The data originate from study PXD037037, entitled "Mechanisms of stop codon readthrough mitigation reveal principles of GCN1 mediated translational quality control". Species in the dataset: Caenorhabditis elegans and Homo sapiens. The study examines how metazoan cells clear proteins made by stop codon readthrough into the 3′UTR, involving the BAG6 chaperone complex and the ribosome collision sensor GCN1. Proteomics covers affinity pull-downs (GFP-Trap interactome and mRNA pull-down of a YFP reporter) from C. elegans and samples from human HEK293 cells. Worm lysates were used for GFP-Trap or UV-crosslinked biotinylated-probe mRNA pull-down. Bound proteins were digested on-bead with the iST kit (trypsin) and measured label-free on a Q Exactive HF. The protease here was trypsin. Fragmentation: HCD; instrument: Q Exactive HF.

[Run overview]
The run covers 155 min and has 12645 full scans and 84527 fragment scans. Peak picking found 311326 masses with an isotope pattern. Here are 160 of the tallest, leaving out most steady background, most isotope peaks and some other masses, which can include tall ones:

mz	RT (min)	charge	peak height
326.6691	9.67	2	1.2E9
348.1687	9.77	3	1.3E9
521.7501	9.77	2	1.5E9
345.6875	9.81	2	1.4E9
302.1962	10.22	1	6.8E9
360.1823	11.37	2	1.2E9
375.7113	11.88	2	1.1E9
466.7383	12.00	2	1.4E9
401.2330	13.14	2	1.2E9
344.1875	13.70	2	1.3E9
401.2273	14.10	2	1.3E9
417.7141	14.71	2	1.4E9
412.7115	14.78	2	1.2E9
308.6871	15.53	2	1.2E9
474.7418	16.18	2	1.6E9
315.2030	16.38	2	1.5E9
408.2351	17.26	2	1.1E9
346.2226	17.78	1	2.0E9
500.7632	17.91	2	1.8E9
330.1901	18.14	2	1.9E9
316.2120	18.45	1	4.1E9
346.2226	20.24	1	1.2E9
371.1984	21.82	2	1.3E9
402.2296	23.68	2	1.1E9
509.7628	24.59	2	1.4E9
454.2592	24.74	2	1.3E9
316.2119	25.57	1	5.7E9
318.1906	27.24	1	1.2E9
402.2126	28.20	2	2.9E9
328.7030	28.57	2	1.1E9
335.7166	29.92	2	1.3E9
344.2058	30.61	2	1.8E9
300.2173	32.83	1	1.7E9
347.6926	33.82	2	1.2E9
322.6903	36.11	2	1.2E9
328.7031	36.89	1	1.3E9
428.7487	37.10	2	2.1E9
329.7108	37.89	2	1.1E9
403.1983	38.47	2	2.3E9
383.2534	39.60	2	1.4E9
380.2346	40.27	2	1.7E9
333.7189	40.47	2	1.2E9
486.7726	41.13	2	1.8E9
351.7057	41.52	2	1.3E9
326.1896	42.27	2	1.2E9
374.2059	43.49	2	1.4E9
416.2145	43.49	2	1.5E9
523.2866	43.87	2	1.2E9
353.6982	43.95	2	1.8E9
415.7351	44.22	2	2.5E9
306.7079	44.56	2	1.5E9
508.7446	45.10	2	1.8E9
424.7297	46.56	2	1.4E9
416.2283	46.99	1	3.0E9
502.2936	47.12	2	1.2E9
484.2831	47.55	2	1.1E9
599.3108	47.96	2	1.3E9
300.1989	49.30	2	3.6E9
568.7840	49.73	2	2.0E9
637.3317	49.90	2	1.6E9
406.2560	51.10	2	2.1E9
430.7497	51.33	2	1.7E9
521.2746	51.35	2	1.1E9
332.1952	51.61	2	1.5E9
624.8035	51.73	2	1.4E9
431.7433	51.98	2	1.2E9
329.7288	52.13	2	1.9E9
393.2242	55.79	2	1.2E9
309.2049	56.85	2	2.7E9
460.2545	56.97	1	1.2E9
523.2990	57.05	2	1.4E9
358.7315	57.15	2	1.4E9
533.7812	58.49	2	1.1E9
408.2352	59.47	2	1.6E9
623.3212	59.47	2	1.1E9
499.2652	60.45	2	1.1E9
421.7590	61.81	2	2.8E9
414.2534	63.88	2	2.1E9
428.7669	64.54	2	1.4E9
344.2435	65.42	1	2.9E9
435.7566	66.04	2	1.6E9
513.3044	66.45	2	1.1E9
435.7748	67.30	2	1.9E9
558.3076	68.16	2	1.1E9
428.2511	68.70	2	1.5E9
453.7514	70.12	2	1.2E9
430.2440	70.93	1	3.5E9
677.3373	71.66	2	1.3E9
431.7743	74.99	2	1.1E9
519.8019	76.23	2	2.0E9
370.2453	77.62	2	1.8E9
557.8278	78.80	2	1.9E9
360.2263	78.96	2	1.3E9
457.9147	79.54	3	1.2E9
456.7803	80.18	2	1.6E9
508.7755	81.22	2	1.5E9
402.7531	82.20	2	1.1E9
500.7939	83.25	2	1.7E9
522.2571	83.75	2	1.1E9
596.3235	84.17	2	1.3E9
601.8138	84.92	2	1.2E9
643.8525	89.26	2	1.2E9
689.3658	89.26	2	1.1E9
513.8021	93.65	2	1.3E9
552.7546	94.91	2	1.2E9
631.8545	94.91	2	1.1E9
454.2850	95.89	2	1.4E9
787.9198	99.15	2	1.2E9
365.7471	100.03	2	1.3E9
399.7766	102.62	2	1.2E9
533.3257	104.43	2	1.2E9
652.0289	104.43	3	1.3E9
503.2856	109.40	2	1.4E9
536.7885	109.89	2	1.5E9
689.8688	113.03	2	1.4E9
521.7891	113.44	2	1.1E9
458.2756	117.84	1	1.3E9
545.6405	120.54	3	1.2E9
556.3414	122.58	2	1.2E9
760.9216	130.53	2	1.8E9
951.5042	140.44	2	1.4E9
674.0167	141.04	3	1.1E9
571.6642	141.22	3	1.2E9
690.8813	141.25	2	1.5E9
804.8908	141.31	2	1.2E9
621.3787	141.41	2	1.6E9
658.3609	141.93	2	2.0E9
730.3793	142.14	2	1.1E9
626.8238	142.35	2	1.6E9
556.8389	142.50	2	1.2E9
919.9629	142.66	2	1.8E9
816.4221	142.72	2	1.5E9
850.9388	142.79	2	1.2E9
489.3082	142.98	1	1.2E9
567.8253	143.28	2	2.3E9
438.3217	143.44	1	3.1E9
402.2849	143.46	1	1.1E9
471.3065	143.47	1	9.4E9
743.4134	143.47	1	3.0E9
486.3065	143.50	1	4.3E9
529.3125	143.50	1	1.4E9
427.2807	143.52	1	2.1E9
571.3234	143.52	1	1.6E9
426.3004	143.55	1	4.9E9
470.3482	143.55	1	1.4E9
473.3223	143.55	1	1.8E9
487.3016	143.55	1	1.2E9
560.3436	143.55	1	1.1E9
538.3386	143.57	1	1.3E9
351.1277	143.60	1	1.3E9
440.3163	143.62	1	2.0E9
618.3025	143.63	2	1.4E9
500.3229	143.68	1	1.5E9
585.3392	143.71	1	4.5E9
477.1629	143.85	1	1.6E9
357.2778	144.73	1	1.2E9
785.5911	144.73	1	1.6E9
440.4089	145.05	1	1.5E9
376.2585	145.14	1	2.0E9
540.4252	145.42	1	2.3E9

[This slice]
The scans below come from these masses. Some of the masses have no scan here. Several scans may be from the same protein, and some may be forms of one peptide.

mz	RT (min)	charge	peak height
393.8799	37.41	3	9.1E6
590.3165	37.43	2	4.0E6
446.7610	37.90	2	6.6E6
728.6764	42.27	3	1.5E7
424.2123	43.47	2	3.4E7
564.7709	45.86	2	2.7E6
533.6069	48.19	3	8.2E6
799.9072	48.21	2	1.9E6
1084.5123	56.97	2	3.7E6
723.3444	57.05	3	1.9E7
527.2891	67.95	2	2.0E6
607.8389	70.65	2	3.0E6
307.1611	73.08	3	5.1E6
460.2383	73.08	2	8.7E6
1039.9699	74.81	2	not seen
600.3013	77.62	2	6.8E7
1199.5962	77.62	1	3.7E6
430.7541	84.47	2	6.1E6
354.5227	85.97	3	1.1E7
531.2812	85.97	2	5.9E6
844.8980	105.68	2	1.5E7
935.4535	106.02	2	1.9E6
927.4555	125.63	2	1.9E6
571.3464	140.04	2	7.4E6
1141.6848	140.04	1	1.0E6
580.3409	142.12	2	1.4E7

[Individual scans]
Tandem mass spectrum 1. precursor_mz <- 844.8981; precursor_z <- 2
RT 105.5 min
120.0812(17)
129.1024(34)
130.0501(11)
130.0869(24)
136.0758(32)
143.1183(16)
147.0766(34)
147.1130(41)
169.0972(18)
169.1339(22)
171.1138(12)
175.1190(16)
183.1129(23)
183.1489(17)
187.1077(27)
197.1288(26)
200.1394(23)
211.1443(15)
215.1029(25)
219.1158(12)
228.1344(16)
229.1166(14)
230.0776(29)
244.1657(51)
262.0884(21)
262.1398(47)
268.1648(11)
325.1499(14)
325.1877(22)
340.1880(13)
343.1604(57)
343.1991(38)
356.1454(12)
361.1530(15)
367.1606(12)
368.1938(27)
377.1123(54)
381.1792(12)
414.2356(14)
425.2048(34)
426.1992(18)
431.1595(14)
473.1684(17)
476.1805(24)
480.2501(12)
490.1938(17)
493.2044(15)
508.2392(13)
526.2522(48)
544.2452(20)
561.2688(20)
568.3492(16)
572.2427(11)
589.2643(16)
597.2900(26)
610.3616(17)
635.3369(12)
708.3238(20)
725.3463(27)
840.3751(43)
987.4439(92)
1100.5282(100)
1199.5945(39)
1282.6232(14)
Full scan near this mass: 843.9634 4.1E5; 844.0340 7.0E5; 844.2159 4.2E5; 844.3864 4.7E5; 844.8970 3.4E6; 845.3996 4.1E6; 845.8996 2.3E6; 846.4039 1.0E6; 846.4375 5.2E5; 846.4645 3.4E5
Best candidate: LN(+0.98)NM(+15.99)VLFDQATYDK
Probability: 70%
Could also be: LNN(+0.98)M(+15.99)VLFDQATYDK, probability 25%
Protein: Small ribosomal subunit protein eS25 (rps-25, P52821)
Peak labels, taking the likeliest candidate:
1100.5282 y9
987.4439 y8
343.1604 b3
377.1123 internal N(+0.98)NM(+15.99)
526.2522 y4
262.1398 y2
840.3751 y7
147.1130 y1
1199.5945 y10
425.2048 y3
129.1024 y1-H2O
136.0758 immonium Y
230.0776 internal N(+0.98)N
725.3463 y6
597.2900 y5
476.1805 internal N(+0.98)NM(+15.99)V
130.0869 y1-NH3
561.2688 a5
708.3238 y6-NH3
426.1992 b4-CH4SO
490.1938 b4
473.1684 b4-NH3
120.0812 immonium F
589.2643 b5
361.1530 internal NM(+15.99)V
229.1166 b2
325.1499 b3-H2O
508.2392 y4-H2O
572.2427 b5-NH3

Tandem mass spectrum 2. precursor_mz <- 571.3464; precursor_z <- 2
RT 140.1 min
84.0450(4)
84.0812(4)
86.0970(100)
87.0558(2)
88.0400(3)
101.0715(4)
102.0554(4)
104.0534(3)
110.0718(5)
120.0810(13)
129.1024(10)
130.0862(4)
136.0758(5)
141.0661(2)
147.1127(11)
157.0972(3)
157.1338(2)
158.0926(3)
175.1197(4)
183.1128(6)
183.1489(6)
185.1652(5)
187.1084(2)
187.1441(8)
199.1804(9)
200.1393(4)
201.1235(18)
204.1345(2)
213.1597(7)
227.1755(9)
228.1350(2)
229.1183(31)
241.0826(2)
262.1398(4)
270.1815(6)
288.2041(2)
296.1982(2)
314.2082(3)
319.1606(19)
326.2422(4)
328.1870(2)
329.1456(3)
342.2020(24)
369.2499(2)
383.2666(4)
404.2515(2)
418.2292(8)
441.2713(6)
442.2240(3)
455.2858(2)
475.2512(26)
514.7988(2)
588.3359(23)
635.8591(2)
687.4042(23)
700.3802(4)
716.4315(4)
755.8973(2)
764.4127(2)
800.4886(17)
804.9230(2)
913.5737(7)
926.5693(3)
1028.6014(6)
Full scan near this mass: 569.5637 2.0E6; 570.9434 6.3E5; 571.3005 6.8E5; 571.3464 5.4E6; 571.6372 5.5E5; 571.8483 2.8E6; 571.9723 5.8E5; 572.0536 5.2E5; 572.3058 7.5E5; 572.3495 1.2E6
Best candidate: IDILVLGVGDK
Probability: 99%
Could also be: none found
Protein: NADH dehydrogenase [ubiquinone] 1 alpha subcomplex assembly factor 3 (nuaf-3, Q93931)
Peak labels:
86.0970 immonium L/I
229.1183 b2
475.2512 y5
342.2020 b3
687.4042 y7
588.3359 y6
319.1606 y3
201.1235 a2
800.4886 y8
147.1127 y1
129.1024 y1-H2O
199.1804 internal IL-CO
227.1755 internal IL
418.2292 y4
913.5737 y9
213.1597 internal LV
441.2713 internal DILV
1028.6014 y10
270.1815 internal VLG
185.1652 internal LV-CO
130.0862 y1-NH3
262.1398 y2
383.2666 internal LVLG
326.2422 internal ILV
84.0812 immonium K-NH3
88.0400 immonium D
157.0972 internal GV
329.1456 internal GVGD
314.2082 a3
514.7988 y10 2+
455.2858 b4
369.2499 internal VLGV

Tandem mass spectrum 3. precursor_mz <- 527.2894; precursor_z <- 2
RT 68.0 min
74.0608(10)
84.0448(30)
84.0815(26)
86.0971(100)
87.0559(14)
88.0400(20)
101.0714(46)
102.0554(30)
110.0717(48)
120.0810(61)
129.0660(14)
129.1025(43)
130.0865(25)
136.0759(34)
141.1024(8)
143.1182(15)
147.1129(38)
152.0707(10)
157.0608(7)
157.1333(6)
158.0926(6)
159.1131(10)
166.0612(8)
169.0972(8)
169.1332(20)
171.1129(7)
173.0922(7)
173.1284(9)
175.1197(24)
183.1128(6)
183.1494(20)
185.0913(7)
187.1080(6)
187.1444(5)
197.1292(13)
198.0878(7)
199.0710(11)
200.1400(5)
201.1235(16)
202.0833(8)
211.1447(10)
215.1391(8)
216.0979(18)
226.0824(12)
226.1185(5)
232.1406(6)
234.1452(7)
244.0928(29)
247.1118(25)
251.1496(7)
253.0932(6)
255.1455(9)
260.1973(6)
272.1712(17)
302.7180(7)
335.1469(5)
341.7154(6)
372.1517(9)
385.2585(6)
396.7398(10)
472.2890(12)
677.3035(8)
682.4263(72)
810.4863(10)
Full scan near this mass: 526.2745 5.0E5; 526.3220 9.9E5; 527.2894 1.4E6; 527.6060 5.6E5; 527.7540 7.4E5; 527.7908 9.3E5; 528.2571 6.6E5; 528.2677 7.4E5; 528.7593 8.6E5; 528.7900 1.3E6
Best candidate: NEQPLSIPR
Probability: 99%
Could also be: none found
Protein: RING-type E3 ubiquitin transferase (CELE_F10D7.5, Q7JP67)
Peak labels:
86.0971 immonium L/I
682.4263 y6
101.0714 immonium Q
102.0554 immonium E
84.0448 immonium E-H2O
244.0928 b2
175.1197 y1
216.0979 a2
272.1712 y2
87.0559 a1
472.2890 y4
226.0824 b2-H2O
810.4863 y7
396.7398 y7-H2O 2+
255.1455 y2-NH3
372.1517 b3
385.2585 y3
158.0926 y1-NH3
341.7154 y6 2+

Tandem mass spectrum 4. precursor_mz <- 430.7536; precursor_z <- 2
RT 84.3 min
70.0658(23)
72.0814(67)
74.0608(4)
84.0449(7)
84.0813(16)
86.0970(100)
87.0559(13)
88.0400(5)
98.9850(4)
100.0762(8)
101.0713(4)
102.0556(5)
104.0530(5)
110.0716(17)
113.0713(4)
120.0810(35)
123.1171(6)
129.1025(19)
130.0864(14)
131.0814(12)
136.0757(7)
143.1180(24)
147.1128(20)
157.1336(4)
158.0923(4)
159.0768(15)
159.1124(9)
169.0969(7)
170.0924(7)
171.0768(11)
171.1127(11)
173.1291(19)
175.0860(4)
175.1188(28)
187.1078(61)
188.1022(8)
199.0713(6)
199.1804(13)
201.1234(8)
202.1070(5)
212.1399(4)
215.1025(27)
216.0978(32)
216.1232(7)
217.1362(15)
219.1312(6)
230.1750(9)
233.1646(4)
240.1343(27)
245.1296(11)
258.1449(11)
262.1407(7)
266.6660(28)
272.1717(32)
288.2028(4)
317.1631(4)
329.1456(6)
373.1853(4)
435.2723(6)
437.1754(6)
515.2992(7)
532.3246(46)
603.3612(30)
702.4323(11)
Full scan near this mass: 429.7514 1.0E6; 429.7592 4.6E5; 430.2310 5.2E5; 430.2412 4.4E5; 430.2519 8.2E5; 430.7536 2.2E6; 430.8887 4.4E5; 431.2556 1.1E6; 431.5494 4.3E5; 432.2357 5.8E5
Best candidate: ASVAPFLR
Probability: 99%
Could also be: none found
Protein: NADH dehydrogenase [ubiquinone] 1 alpha subcomplex assembly factor 3 (nuaf-3, Q93931)
Peak labels:
86.0970 immonium L/I
72.0814 immonium V
187.1078 internal SV
532.3246 y4
120.0810 immonium F
603.3612 y5
175.1188 y1
266.6660 y4 2+
240.1343 b3-H2O
143.1180 internal VA-CO
70.0658 immonium P
159.0768 b2
131.0814 a2
171.1127 internal VA
702.4323 y6
245.1296 internal PF
258.1449 b3
159.1124 internal SV-CO
515.2992 y4-NH3
169.0969 internal AP
435.2723 y3
158.0923 y1-NH3
288.2028 y2

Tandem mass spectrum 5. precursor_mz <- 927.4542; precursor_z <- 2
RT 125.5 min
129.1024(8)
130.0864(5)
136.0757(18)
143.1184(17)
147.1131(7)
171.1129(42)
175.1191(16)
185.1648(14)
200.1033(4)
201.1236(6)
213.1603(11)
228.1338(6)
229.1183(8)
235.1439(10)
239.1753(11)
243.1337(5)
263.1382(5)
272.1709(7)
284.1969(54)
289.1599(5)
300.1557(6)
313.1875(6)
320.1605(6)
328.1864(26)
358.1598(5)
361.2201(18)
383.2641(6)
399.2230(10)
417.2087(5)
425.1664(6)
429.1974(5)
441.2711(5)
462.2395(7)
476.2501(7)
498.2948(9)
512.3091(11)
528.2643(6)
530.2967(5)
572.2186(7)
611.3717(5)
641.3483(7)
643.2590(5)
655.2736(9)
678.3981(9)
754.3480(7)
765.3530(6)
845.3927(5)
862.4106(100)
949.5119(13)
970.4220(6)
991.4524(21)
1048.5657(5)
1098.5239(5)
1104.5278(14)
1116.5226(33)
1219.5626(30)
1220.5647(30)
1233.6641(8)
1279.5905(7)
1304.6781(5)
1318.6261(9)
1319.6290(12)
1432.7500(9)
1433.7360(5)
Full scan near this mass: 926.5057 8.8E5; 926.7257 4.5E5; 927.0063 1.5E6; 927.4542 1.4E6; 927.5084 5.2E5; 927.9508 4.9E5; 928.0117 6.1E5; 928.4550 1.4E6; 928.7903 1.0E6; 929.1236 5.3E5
Best candidate: YVGAALYPPDDMVVTDK
Probability: 90%
Could also be: none found
Protein: NADH dehydrogenase [ubiquinone] 1 alpha subcomplex assembly factor 3 (nuaf-3, Q93931)
Peak labels:
1116.5226 y10
136.0757 immonium Y
235.1439 a2
129.1024 y1-H2O
147.1131 y1
1279.5905 y11
462.2395 b5
320.1605 b3
130.0864 y1-NH3
263.1382 b2
1098.5239 y10-H2O

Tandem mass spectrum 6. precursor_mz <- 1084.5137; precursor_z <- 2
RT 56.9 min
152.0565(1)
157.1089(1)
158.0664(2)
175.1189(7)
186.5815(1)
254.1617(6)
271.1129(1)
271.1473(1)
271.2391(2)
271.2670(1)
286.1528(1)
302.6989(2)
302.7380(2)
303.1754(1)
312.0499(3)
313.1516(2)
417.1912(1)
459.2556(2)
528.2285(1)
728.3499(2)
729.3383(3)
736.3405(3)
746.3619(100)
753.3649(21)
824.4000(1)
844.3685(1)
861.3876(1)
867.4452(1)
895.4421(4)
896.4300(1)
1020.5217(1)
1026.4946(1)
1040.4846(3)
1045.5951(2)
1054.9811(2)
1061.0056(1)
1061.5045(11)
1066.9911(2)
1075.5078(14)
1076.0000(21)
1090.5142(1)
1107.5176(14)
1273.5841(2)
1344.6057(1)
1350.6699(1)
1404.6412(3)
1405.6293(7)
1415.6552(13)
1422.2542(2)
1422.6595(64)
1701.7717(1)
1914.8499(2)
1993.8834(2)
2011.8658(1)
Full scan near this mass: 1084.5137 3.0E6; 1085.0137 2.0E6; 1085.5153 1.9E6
Best candidate: RPAAAGNDAAPDVTDPSQMQR
Probability: 99%
Could also be: none found
Protein: Mitochondrial import receptor subunit TOM20 homolog (tomm-20, Q19766)
Peak labels:
746.3619 y6
1422.6595 b15
1076.0000 parent-NH3 2+
753.3649 b8
1107.5176 b12
1075.5078 parent-H2O 2+
1415.6552 y13
1061.5045 y9
175.1189 y1
1405.6293 b15-NH3
254.1617 b2
895.4421 b10
1404.6412 b15-H2O
729.3383 y6-NH3
736.3405 b8-NH3
1914.8499 y19
1273.5841 y11
1993.8834 b20
728.3499 y6-H2O
313.1516 internal PSQ
824.4000 b9
867.4452 a10
286.1528 y2-NH3
157.1089 y1-H2O
861.3876 y7
417.1912 y3-NH3
1344.6057 y12
528.2285 internal PDVTD
844.3685 y7-NH3
303.1754 y2

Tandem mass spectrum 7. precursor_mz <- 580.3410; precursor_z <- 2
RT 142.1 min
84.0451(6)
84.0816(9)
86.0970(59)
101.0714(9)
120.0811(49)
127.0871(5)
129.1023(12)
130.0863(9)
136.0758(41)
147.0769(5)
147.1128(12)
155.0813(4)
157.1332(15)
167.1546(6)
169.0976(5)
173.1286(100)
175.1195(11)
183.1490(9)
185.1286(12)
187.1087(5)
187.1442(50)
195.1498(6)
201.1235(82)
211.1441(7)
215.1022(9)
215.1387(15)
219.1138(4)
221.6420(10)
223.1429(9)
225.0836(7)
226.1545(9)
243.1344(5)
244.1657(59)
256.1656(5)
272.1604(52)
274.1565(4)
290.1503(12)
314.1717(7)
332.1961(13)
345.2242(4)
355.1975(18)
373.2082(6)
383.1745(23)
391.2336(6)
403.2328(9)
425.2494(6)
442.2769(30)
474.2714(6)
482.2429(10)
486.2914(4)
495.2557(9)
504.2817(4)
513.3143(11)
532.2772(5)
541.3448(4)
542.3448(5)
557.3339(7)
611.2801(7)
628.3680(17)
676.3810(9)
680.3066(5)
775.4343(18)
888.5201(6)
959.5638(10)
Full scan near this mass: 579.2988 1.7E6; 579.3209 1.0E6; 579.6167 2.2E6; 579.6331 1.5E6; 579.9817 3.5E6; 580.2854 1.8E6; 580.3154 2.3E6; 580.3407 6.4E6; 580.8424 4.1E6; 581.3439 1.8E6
Best candidate: SLALFAALEPK
Probability: 99%
Could also be: none found
Protein: NADH dehydrogenase [ubiquinone] 1 alpha subcomplex assembly factor 3 (nuaf-3, Q93931)
Peak labels:
173.1286 a2
201.1235 b2
244.1657 y2
86.0970 immonium L/I
272.1604 b3
120.0811 immonium F
355.1975 y3-H2O
775.4343 y7
628.3680 y6
215.1387 internal LE-CO
157.1332 internal LA-CO
332.1961 internal ALF
147.1128 y1
290.1503 internal FAA
129.1023 y1-H2O
185.1286 internal LA
959.5638 y9
130.0863 y1-NH3
403.2328 internal ALFA
226.1545 y2-H2O
84.0816 immonium K-NH3
557.3339 y5
314.1717 internal ALE
888.5201 y8
373.2082 y3
84.0451 immonium E-H2O
256.1656 internal AAL
243.1344 internal LE
219.1138 internal FA
486.2914 y4

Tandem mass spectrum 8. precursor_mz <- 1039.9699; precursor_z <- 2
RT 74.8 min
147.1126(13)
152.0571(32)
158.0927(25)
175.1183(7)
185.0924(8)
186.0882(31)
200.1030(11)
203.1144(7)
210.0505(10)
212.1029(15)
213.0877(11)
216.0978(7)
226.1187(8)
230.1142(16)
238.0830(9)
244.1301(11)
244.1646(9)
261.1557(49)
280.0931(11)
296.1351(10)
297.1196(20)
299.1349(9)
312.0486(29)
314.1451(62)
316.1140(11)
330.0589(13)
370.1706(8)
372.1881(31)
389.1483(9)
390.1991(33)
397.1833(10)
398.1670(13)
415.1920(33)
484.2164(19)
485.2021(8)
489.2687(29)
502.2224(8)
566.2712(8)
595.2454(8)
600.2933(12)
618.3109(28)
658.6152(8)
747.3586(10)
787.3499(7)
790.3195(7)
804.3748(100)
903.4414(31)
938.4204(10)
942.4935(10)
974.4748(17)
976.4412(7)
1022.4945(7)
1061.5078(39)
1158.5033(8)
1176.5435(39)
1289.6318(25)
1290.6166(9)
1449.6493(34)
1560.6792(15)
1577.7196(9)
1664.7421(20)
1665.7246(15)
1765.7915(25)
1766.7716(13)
Best candidate: NAQTSQC(+57.02)LDSAVGEEVENK
Probability: 99%
Could also be: none found
Protein: Isoform c of Polypeptide N-acetylgalactosaminyltransferase 5 (gly-5, Q95ZJ1-3)
Peak labels:
804.3748 y7
314.1451 b3
261.1557 y2
1176.5435 y11
1061.5078 y10
1449.6493 y13
390.1991 y3
415.1920 b4
372.1881 y3-H2O
903.4414 y8
186.0882 b2
489.2687 y4
618.3109 y5
1765.7915 y16
158.0927 a2
1289.6318 y12
1664.7421 y15
297.1196 b3-NH3
484.2164 b5-H2O
974.4748 y9
230.1142 internal QT
1560.6792 y14-NH3
212.1029 internal QT-H2O
398.1670 b4-NH3
147.1126 y1
600.2933 y5-H2O
316.1140 internal GEE
200.1030 internal AQ
244.1301 y2-NH3
397.1833 b4-H2O
938.4204 y17-H2O 2+
296.1351 b3-H2O
747.3586 y6
1577.7196 y14
389.1483 internal C(+57.02)LD
502.2224 b5
1158.5033 b11-H2O
485.2021 b5-NH3
787.3499 y7-NH3
790.3195 b7
216.0978 internal SQ

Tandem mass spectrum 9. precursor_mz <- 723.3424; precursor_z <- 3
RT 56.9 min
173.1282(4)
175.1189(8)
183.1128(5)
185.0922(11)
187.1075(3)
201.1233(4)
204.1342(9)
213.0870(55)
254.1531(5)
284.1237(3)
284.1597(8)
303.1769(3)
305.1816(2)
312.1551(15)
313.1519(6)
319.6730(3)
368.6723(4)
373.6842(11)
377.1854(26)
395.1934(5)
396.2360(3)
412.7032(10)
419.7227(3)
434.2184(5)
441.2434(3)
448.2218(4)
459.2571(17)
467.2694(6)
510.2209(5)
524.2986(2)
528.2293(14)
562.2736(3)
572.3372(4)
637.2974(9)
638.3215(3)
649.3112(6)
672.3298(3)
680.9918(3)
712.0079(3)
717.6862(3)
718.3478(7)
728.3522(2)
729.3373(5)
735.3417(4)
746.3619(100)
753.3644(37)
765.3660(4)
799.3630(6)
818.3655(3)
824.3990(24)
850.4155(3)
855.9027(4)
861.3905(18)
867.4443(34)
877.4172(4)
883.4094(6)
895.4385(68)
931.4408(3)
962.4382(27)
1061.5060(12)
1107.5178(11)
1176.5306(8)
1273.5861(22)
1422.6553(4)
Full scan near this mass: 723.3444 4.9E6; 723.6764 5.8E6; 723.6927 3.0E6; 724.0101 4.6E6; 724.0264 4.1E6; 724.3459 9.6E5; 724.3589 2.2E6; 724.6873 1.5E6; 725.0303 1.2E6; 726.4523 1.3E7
The same neutral mass as scan 6, at another charge and at about the same time. Shared peaks include that scan's b12, b15, y1, y2, y6, y7, y9 and y11.
Best candidate: RPAAAGNDAAPDVTDPSQMQR
Probability: 99%
Could also be: none found
Protein: Mitochondrial import receptor subunit TOM20 homolog (tomm-20, Q19766)
Peak labels:
746.3619 y6
895.4385 b10
213.0870 internal PD
753.3644 b8
867.4443 a10
962.4382 y8
377.1854 b8 2+
824.3990 b9
1273.5861 y11
861.3905 y7
312.1551 internal PDV
528.2293 internal PDVTD
1061.5060 y9
185.0922 internal PS
373.6842 y6 2+
1107.5178 b12
412.7032 b9 2+
637.2974 y11 2+
175.1189 y1
1176.5306 y10
649.3112 y5
467.2694 b5
313.1519 internal PSQ
729.3373 y6-NH3
183.1128 internal VT-H2O
434.2184 y3
448.2218 b10 2+
201.1233 internal VT
368.6723 b8-NH3 2+
173.1282 internal VT-CO
1422.6553 b15
877.4172 b10-H2O
303.1769 y2
396.2360 b4
319.6730 b7 2+
562.2736 y4
284.1237 internal APD
728.3522 y6-H2O
524.2986 b6

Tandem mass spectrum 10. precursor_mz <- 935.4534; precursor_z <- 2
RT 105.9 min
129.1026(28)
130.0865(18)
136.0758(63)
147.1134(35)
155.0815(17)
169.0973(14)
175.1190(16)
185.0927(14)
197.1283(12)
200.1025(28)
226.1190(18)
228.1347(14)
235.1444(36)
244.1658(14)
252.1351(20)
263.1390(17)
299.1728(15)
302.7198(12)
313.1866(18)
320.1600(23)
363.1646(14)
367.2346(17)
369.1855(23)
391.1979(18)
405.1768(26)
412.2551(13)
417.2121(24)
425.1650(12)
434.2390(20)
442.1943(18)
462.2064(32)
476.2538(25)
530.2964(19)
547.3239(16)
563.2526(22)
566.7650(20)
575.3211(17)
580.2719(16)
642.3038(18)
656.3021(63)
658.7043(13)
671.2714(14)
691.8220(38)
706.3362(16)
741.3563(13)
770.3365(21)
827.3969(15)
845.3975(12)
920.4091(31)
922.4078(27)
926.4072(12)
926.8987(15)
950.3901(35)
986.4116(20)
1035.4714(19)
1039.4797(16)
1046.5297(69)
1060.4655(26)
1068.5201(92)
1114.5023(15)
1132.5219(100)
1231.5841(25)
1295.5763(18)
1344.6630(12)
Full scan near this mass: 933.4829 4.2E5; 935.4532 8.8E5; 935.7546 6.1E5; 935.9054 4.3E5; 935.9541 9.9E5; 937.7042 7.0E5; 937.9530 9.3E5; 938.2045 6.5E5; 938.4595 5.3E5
Compared with scan 5, this peptide measures about 16.00 Da heavier. The peaks in common include that scan's b2, b3 and y1. Moved by the same mass: that scan's y10 to 1132.5219, y11 to 1295.5763.
Best candidate: YVGAALYPPDDM(+15.99)VVTDK
Probability: 90%
Could also be: none found
Protein: NADH dehydrogenase [ubiquinone] 1 alpha subcomplex assembly factor 3 (nuaf-3, Q93931)
Peak labels:
1132.5219 y10
1068.5201 y10-CH4SO
136.0758 immonium Y
235.1444 a2
147.1134 y1
920.4091 y8-H2O
200.1025 internal GAA
129.1026 y1-H2O
1231.5841 y11-CH4SO
320.1600 b3
566.7650 y10 2+
1035.4714 y9
1295.5763 y11
313.1866 internal GAAL
391.1979 b4
130.0865 y1-NH3
575.3211 b6
263.1390 b2
547.3239 a6
299.1728 internal VGAA
1114.5023 y10-H2O
671.2714 internal PPDDM(+15.99)V
228.1347 internal VGA
425.1650 internal PPDD
1344.6630 y12-CH4SO
845.3975 y16-NH3 2+

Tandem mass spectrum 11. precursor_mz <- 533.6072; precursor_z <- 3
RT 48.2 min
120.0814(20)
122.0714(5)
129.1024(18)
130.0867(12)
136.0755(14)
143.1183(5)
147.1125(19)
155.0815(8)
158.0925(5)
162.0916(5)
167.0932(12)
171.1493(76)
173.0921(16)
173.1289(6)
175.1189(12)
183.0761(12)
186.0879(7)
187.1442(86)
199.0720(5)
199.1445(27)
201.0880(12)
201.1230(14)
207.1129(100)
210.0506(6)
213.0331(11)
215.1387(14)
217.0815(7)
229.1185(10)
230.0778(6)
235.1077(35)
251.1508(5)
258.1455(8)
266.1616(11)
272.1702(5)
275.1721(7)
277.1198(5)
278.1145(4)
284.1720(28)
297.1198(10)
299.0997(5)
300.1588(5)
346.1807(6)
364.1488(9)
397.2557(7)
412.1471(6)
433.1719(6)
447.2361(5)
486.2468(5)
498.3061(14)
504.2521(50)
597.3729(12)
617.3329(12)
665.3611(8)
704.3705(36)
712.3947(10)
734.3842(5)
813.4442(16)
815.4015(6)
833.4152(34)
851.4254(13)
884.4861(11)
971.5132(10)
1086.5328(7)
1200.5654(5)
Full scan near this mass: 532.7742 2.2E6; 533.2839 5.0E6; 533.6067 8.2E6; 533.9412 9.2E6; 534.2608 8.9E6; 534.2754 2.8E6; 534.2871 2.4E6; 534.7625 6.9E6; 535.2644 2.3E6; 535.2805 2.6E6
Best candidate: VVEANDSATDVTLHK
Probability: 99%
Could also be: none found
Protein: Probable mitochondrial import inner membrane translocase subunit tin-44 (tin-44, O02161)
Peak labels:
171.1493 a2
284.1720 y2
199.1445 b2
147.1125 y1
129.1024 y1-H2O
813.4442 y7
498.3061 y4
130.0867 y1-NH3
597.3729 y5
266.1616 y2-H2O
884.4861 y8
712.3947 y6
971.5132 y9
1086.5328 y10
397.2557 y3
1200.5654 y11
Probably co-isolated: SFESLGTGNR/2 at m/z 534.26, with y1 175.1189, b2 235.1077, y3 346.1807, b3 364.1488, y5 504.2521, y6 617.3329, y7 704.3705, y8 833.4152

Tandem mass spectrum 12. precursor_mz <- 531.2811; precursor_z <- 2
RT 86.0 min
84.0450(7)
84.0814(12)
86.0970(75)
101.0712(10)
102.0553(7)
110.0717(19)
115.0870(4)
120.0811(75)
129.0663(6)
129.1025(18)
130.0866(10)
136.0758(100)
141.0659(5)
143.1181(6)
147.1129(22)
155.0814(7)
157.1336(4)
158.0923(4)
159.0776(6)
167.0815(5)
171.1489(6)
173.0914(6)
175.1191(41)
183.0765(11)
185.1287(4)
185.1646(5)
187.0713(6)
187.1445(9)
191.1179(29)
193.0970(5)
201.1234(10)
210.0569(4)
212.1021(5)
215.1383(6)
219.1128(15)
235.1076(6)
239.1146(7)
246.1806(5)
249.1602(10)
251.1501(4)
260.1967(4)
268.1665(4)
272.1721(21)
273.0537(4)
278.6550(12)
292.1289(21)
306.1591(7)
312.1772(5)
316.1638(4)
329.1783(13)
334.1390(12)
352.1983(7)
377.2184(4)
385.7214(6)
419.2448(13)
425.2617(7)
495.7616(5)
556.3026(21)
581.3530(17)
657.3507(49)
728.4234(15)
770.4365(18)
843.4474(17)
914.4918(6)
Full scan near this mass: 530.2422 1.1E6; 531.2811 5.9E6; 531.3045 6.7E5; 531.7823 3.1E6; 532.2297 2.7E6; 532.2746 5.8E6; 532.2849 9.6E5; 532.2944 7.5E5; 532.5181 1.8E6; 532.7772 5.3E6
Best candidate: FADFGVLHR
Probability: 99%
Could also be: none found
Protein: Threonine--tRNA ligase, cytoplasmic (tars-1, P52709) (or a close relative)
Peak labels:
120.0811 immonium F
86.0970 immonium L/I
175.1191 y1
191.1179 a2
110.0717 immonium H
581.3530 y5
843.4474 y7
728.4234 y6
219.1128 b2
334.1390 b3
425.2617 y3
914.4918 y8
312.1772 y2
158.0923 y1-NH3

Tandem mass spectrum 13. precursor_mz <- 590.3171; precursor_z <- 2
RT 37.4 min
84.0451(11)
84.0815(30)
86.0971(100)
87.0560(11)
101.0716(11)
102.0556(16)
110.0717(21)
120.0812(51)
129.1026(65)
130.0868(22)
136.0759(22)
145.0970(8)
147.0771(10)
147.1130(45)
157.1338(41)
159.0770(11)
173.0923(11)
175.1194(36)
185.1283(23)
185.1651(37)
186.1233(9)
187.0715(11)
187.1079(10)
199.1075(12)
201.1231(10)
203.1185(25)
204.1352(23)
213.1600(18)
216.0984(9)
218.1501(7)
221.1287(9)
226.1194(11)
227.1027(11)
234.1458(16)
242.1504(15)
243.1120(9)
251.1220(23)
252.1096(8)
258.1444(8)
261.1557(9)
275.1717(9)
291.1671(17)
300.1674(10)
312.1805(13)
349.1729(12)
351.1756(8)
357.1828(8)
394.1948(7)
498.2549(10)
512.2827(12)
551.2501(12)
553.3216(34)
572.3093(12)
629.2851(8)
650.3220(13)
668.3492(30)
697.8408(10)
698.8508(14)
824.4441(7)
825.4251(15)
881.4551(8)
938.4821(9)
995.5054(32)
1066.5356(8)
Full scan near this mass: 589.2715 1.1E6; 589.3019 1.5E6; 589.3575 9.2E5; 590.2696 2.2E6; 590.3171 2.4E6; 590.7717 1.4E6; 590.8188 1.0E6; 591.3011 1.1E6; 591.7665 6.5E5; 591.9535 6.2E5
Best candidate: LAGGGGVDGAIHR
Probability: 99%
Could also be: none found
Protein: Macro domain-containing protein (B0035.3, Q17432)
Peak labels:
86.0971 immonium L/I
157.1338 a2
175.1194 y1
553.3216 y5
995.5054 y11
668.3492 y6
185.1283 b2
110.0717 immonium H
242.1504 b3
312.1805 y2
512.2827 b7
498.2549 y11 2+
938.4821 y10
881.4551 y9
1066.5356 y12
824.4441 y8

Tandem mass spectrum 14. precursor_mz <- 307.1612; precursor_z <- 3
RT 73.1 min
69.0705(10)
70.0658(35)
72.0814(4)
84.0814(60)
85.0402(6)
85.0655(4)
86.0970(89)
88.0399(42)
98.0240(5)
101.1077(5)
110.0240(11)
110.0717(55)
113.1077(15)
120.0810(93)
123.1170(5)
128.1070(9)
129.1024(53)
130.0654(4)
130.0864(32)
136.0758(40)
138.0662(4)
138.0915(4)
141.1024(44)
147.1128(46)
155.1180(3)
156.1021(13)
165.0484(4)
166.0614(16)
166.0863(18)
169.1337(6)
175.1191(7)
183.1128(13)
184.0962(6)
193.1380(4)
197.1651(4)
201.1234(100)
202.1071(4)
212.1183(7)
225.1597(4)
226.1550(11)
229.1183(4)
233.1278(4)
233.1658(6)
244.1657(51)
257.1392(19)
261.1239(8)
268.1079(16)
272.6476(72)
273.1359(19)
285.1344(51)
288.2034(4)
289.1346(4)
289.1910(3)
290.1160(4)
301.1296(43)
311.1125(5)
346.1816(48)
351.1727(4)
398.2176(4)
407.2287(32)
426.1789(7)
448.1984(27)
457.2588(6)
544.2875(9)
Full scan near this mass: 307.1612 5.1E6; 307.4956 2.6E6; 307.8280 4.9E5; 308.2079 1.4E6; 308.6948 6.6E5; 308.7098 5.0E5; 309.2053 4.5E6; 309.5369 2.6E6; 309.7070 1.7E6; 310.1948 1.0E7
Best candidate: DLFHYPK
Probability: 99%
Could also be: none found
Protein: Kynureninase (kynu-1, Q18026)
Peak labels:
201.1234 a2
120.0810 immonium F
86.0970 immonium L/I
272.6476 y4 2+
84.0814 immonium K-NH3
110.0717 immonium H
129.1024 y1-H2O
285.1344 internal FH
244.1657 y2
346.1816 y5 2+
147.1128 y1
301.1296 internal HY
88.0399 a1
136.0758 immonium Y
70.0658 immonium P
130.0864 y1-NH3
407.2287 y3
448.1984 internal FHY
257.1392 internal FH-CO
273.1359 internal HY-CO
226.1550 y2-H2O
544.2875 y4
261.1239 internal YP
101.1077 immonium K
233.1278 internal YP-CO
398.2176 internal LFH
229.1183 b2

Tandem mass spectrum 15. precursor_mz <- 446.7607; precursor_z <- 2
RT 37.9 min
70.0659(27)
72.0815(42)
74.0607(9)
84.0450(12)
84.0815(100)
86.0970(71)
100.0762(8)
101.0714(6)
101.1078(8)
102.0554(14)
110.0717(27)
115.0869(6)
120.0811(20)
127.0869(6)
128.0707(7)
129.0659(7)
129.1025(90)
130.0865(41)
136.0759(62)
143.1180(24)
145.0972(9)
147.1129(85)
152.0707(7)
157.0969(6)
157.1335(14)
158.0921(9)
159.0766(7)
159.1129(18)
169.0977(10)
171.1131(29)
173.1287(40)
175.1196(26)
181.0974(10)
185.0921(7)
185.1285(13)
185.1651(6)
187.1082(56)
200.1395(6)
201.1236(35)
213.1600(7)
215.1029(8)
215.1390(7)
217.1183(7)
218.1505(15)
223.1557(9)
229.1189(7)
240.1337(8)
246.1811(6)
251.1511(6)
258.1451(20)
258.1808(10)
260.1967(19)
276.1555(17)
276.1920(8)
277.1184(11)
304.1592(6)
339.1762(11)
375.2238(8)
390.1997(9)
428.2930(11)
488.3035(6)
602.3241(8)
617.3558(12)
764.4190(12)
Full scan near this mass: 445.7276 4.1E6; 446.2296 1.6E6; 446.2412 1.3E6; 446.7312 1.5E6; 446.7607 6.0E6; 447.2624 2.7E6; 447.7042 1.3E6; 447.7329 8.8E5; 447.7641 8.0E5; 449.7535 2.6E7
Best candidate: KFEIVEK
Probability: 98%
Could also be: none found
Protein: Probable mitochondrial import inner membrane translocase subunit tin-44 (tin-44, O02161)
Peak labels:
84.0815 immonium K-NH3
129.1025 y1-H2O
147.1129 y1
86.0970 immonium L/I
72.0815 immonium V
130.0865 y1-NH3
120.0811 immonium F
258.1451 y2-H2O
276.1555 y2
102.0554 immonium E
764.4190 y6
84.0450 immonium E-H2O
390.1997 internal FEI
101.1078 a1
375.2238 y3
488.3035 y4

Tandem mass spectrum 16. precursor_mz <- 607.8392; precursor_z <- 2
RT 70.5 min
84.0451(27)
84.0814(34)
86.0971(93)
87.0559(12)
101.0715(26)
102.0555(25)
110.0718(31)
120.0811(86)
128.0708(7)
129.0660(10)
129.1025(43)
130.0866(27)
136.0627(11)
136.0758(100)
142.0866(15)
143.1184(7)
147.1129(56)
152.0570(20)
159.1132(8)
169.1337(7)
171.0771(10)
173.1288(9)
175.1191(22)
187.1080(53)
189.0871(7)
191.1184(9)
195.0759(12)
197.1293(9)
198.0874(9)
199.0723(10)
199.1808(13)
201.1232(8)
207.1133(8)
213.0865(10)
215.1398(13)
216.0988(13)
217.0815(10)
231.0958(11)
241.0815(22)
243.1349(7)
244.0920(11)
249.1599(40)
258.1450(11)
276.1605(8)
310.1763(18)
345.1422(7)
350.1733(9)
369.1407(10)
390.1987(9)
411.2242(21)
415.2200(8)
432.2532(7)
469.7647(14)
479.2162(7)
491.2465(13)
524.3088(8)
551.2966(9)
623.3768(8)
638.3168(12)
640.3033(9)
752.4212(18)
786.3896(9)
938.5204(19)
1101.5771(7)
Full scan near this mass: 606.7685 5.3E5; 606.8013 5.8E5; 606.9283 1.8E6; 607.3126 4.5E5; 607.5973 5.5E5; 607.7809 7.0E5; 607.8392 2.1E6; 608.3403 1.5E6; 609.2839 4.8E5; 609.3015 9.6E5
Best candidate: LYK(+58.01)EVITYK
Probability: 75%
Could also be: none found
Protein: Small ribosomal subunit protein eS25 (rps-25, P52821), if the peptide is right
Peak labels:
136.0758 immonium Y
86.0971 immonium L/I
147.1129 y1
129.1025 y1-H2O
249.1599 a2
84.0814 immonium K-NH3
130.0866 y1-NH3
84.0451 immonium E-H2O
102.0555 immonium E
411.2242 y3
938.5204 y7
752.4212 y6
310.1763 y2
469.7647 y7 2+
551.2966 y8 2+
415.2200 internal K(+58.01)EV
623.3768 y5
524.3088 y4
1101.5771 y8
479.2162 internal YK(+58.01)E

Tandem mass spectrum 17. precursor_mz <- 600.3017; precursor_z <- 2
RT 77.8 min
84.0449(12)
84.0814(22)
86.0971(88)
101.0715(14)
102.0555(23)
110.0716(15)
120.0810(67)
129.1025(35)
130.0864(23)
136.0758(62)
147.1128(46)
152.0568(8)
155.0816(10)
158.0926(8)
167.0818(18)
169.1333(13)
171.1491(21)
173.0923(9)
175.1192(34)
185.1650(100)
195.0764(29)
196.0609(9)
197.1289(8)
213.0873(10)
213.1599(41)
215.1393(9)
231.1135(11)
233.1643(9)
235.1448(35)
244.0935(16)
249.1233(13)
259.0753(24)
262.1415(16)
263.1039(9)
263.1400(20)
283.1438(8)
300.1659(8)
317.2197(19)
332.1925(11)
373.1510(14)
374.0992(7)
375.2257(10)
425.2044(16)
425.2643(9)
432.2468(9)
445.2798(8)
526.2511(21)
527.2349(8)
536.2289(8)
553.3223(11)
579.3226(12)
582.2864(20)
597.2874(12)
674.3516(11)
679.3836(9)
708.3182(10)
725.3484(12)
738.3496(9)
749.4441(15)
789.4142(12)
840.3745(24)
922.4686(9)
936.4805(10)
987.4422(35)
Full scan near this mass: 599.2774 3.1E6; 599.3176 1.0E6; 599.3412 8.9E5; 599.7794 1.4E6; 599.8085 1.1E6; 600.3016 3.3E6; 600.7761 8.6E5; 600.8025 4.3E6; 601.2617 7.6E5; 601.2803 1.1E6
Best candidate: VLFDQATYDK
Probability: 99%
Could also be: none found
Protein: Small ribosomal subunit protein eS25 (rps-25, P52821)
Peak labels:
185.1650 a2
86.0971 immonium L/I
120.0810 immonium F
136.0758 immonium Y
147.1128 y1
213.1599 b2
987.4422 y8
129.1025 y1-H2O
840.3745 y7
130.0864 y1-NH3
84.0814 immonium K-NH3
526.2511 y4
244.0935 internal DQ
262.1415 y2
425.2044 y3
101.0715 immonium Q
597.2874 y5
725.3484 y6
84.0449 immonium Q-NH3
674.3516 b6
155.0816 internal AT-H2O
708.3182 y6-NH3
173.0923 internal AT
263.1039 internal FD

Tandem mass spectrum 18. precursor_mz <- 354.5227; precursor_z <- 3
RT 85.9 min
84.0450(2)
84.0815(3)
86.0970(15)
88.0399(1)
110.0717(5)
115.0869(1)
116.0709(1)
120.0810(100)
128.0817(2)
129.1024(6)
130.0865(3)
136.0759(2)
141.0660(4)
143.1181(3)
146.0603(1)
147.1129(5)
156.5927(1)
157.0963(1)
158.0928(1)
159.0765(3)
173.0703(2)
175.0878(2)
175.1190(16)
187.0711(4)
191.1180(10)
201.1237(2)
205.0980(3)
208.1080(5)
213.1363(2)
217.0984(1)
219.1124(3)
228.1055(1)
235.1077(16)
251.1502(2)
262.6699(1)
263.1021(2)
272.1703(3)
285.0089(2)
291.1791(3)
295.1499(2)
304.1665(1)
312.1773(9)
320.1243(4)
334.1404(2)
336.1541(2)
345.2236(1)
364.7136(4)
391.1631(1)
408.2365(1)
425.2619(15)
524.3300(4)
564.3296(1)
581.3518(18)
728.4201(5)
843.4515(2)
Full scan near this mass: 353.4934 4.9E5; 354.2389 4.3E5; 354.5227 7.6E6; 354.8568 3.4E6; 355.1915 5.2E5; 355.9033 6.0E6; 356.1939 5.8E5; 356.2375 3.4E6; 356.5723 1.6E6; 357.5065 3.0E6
The same neutral mass as scan 12, in a different charge state and at about the same time. Shared peaks include that scan's b2, b3, y1, y2, y3, y5, y6 and y7.
Best candidate: FADFGVLHR
Probability: 99%
Could also be: none found
Protein: Threonine--tRNA ligase, cytoplasmic (tars-1, P52709) (or a close relative)
Peak labels:
120.0810 immonium F
581.3518 y5
175.1190 y1
235.1077 internal DF-CO
86.0970 immonium L/I
425.2619 y3
191.1180 a2
312.1773 y2
129.1024 internal GV-CO
728.4201 y6
110.0717 immonium H
320.1243 internal DFG
364.7136 y6 2+
187.0711 internal AD
524.3300 y4
159.0765 internal AD-CO
205.0980 internal FG
291.1791 y5 2+
219.1124 b2
263.1021 internal DF
213.1363 y3 2+
295.1499 y2-NH3
251.1502 internal LH
334.1404 b3
843.4515 y7
408.2365 y3-NH3
156.5927 y2 2+
391.1631 internal ADFG
564.3296 y5-NH3
88.0399 immonium D
304.1665 internal FGV
262.6699 y4 2+
158.0928 y1-NH3
157.0963 internal GV

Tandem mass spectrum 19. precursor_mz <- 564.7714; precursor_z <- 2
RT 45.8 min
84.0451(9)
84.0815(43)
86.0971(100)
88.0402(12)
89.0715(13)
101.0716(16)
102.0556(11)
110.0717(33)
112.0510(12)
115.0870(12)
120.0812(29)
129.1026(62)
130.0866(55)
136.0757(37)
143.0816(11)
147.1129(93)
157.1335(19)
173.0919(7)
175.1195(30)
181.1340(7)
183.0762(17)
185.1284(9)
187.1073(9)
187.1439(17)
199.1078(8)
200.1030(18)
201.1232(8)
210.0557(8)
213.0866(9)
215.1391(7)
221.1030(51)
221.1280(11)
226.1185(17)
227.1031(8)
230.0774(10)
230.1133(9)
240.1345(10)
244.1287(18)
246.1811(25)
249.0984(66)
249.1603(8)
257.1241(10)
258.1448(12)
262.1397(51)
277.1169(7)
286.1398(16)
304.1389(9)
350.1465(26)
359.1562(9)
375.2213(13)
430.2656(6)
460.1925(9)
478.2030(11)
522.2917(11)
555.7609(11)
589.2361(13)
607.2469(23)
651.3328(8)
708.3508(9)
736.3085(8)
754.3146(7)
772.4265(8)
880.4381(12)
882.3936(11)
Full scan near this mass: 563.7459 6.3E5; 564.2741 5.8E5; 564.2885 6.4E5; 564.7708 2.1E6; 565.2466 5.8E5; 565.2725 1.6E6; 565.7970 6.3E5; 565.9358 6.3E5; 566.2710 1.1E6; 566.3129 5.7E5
Best candidate: (-17.03)-QHTQEFIDK
Probability: 99%
Could also be: none found
Protein: ABC transporter domain-containing protein (abcf-3, Q20306)
Peak labels:
86.0971 immonium L/I
147.1129 y1
249.0984 b2
129.1026 y1-H2O
130.0866 y1-NH3
262.1397 y2
221.1030 a2
84.0815 immonium K-NH3
110.0717 immonium H
120.0812 immonium F
350.1465 b3
607.2469 b5
244.1287 y2-H2O
101.0716 immonium Q
375.2213 y3
589.2361 b5-H2O
880.4381 y7
88.0402 immonium D
102.0556 immonium E
522.2917 y4
478.2030 b4
555.7609 parent-H2O 2+
359.1562 internal TQE
460.1925 b4-H2O
84.0451 a1
230.1133 internal TQ
736.3085 b6-H2O
651.3328 y5
754.3146 b6
277.1169 internal EF

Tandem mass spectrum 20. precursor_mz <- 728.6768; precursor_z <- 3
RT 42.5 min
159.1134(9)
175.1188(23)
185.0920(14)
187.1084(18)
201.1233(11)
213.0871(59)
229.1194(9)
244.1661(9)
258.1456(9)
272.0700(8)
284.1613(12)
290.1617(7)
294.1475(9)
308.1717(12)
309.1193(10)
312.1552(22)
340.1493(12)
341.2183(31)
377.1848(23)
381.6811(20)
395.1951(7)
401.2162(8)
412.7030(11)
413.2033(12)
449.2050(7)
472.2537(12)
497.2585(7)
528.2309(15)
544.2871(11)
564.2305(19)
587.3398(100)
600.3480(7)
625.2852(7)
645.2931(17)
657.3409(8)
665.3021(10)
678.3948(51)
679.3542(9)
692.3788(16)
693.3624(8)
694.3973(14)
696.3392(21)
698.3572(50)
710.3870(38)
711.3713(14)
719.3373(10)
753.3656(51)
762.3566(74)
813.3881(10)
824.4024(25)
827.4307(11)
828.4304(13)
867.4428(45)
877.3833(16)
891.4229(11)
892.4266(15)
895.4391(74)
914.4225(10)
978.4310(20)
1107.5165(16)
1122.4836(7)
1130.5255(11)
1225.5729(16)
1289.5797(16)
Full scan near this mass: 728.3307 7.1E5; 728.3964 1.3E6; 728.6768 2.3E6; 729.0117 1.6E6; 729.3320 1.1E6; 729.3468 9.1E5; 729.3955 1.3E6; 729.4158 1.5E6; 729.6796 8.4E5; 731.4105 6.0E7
Compared with scan 6, this peptide measures about 16.00 Da heavier. The peaks in common include that scan's b8, b9, b10, b12 and y1. Shifted by that mass: that scan's y6 to 762.3566, y7 to 877.3833, y11 to 1289.5797.
Best candidate: RPAAAGNDAAPDVTDPSQM(+15.99)QR
Probability: 90%
Could also be: none found
Protein: Mitochondrial import receptor subunit TOM20 homolog (tomm-20, Q19766)
Peak labels:
895.4391 b10
762.3566 y6
753.3656 b8
698.3572 y6-CH4SO
867.4428 a10
824.4024 b9
175.1188 y1
377.1848 b8 2+
312.1552 internal PDV
381.6811 y6 2+
978.4310 y8
645.2931 y11 2+
1289.5797 y11
1107.5165 b12
1225.5729 y11-CH4SO
877.3833 y7
528.2309 internal PDVTD
413.2033 internal PDVT
308.1717 b3-NH3
412.7030 b9 2+
665.3021 y5
813.3881 y7-CH4SO
625.2852 internal PDVTDP

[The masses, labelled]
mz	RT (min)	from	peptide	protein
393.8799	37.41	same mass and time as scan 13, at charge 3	LAGGGGVDGAIHR	Macro domain-containing protein (Q17432)
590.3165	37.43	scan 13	LAGGGGVDGAIHR	Macro domain-containing protein (Q17432)
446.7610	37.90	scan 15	KFEIVEK	tin-44
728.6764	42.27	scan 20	RPAAAGNDAAPDVTDPSQM(+15.99)QR	tomm-20
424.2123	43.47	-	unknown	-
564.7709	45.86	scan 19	(-17.03)-QHTQEFIDK	abcf-3
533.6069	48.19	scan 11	VVEANDSATDVTLHK	tin-44
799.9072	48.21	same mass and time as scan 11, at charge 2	VVEANDSATDVTLHK	tin-44
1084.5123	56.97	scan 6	RPAAAGNDAAPDVTDPSQMQR	tomm-20
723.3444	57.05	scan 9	RPAAAGNDAAPDVTDPSQMQR	tomm-20
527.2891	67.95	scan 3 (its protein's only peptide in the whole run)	NEQPLSIPR	RING-type E3 ubiquitin transferase (Q7JP67) (rests on one peptide)
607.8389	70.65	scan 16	LYK(+58.01)EVITYK (uncertain)	rps-25, if the peptide is right
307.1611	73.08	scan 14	DLFHYPK	kynu-1
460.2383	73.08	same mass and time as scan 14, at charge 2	DLFHYPK	kynu-1
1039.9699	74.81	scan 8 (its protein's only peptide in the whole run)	NAQTSQC(+57.02)LDSAVGEEVENK	gly-5 (rests on one peptide)
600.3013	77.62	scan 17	VLFDQATYDK	rps-25
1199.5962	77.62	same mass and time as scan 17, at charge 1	VLFDQATYDK	rps-25
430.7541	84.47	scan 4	ASVAPFLR	nuaf-3
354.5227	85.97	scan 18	FADFGVLHR	tars-1 (or a close relative)
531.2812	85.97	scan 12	FADFGVLHR	tars-1 (or a close relative)
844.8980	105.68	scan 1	LN(+0.98)NM(+15.99)VLFDQATYDK (site uncertain)	rps-25
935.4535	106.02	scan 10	YVGAALYPPDDM(+15.99)VVTDK	nuaf-3
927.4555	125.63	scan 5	YVGAALYPPDDMVVTDK	nuaf-3
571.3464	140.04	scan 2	IDILVLGVGDK	nuaf-3
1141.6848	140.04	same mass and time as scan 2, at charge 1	IDILVLGVGDK	nuaf-3
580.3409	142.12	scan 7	SLALFAALEPK	nuaf-3

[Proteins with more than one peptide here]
- Scans 1 and 17: 2 peptides of Small ribosomal subunit protein eS25 (rps-25, P52821). These scans cover residues 40-53 of its 117 residues. Scan 16 may belong here too.
- Scans 2, 4, 5, 7 and 10: 4 peptides of NADH dehydrogenase [ubiquinone] 1 alpha subcomplex assembly factor 3 (nuaf-3, Q93931). These scans cover residues 114-135, 143-150 and 177-193 of its 270 residues.
- Scans 11 and 15: 2 peptides of Probable mitochondrial import inner membrane translocase subunit tin-44 (tin-44, O02161). These scans cover residues 82-88 and 198-212 of its 425 residues.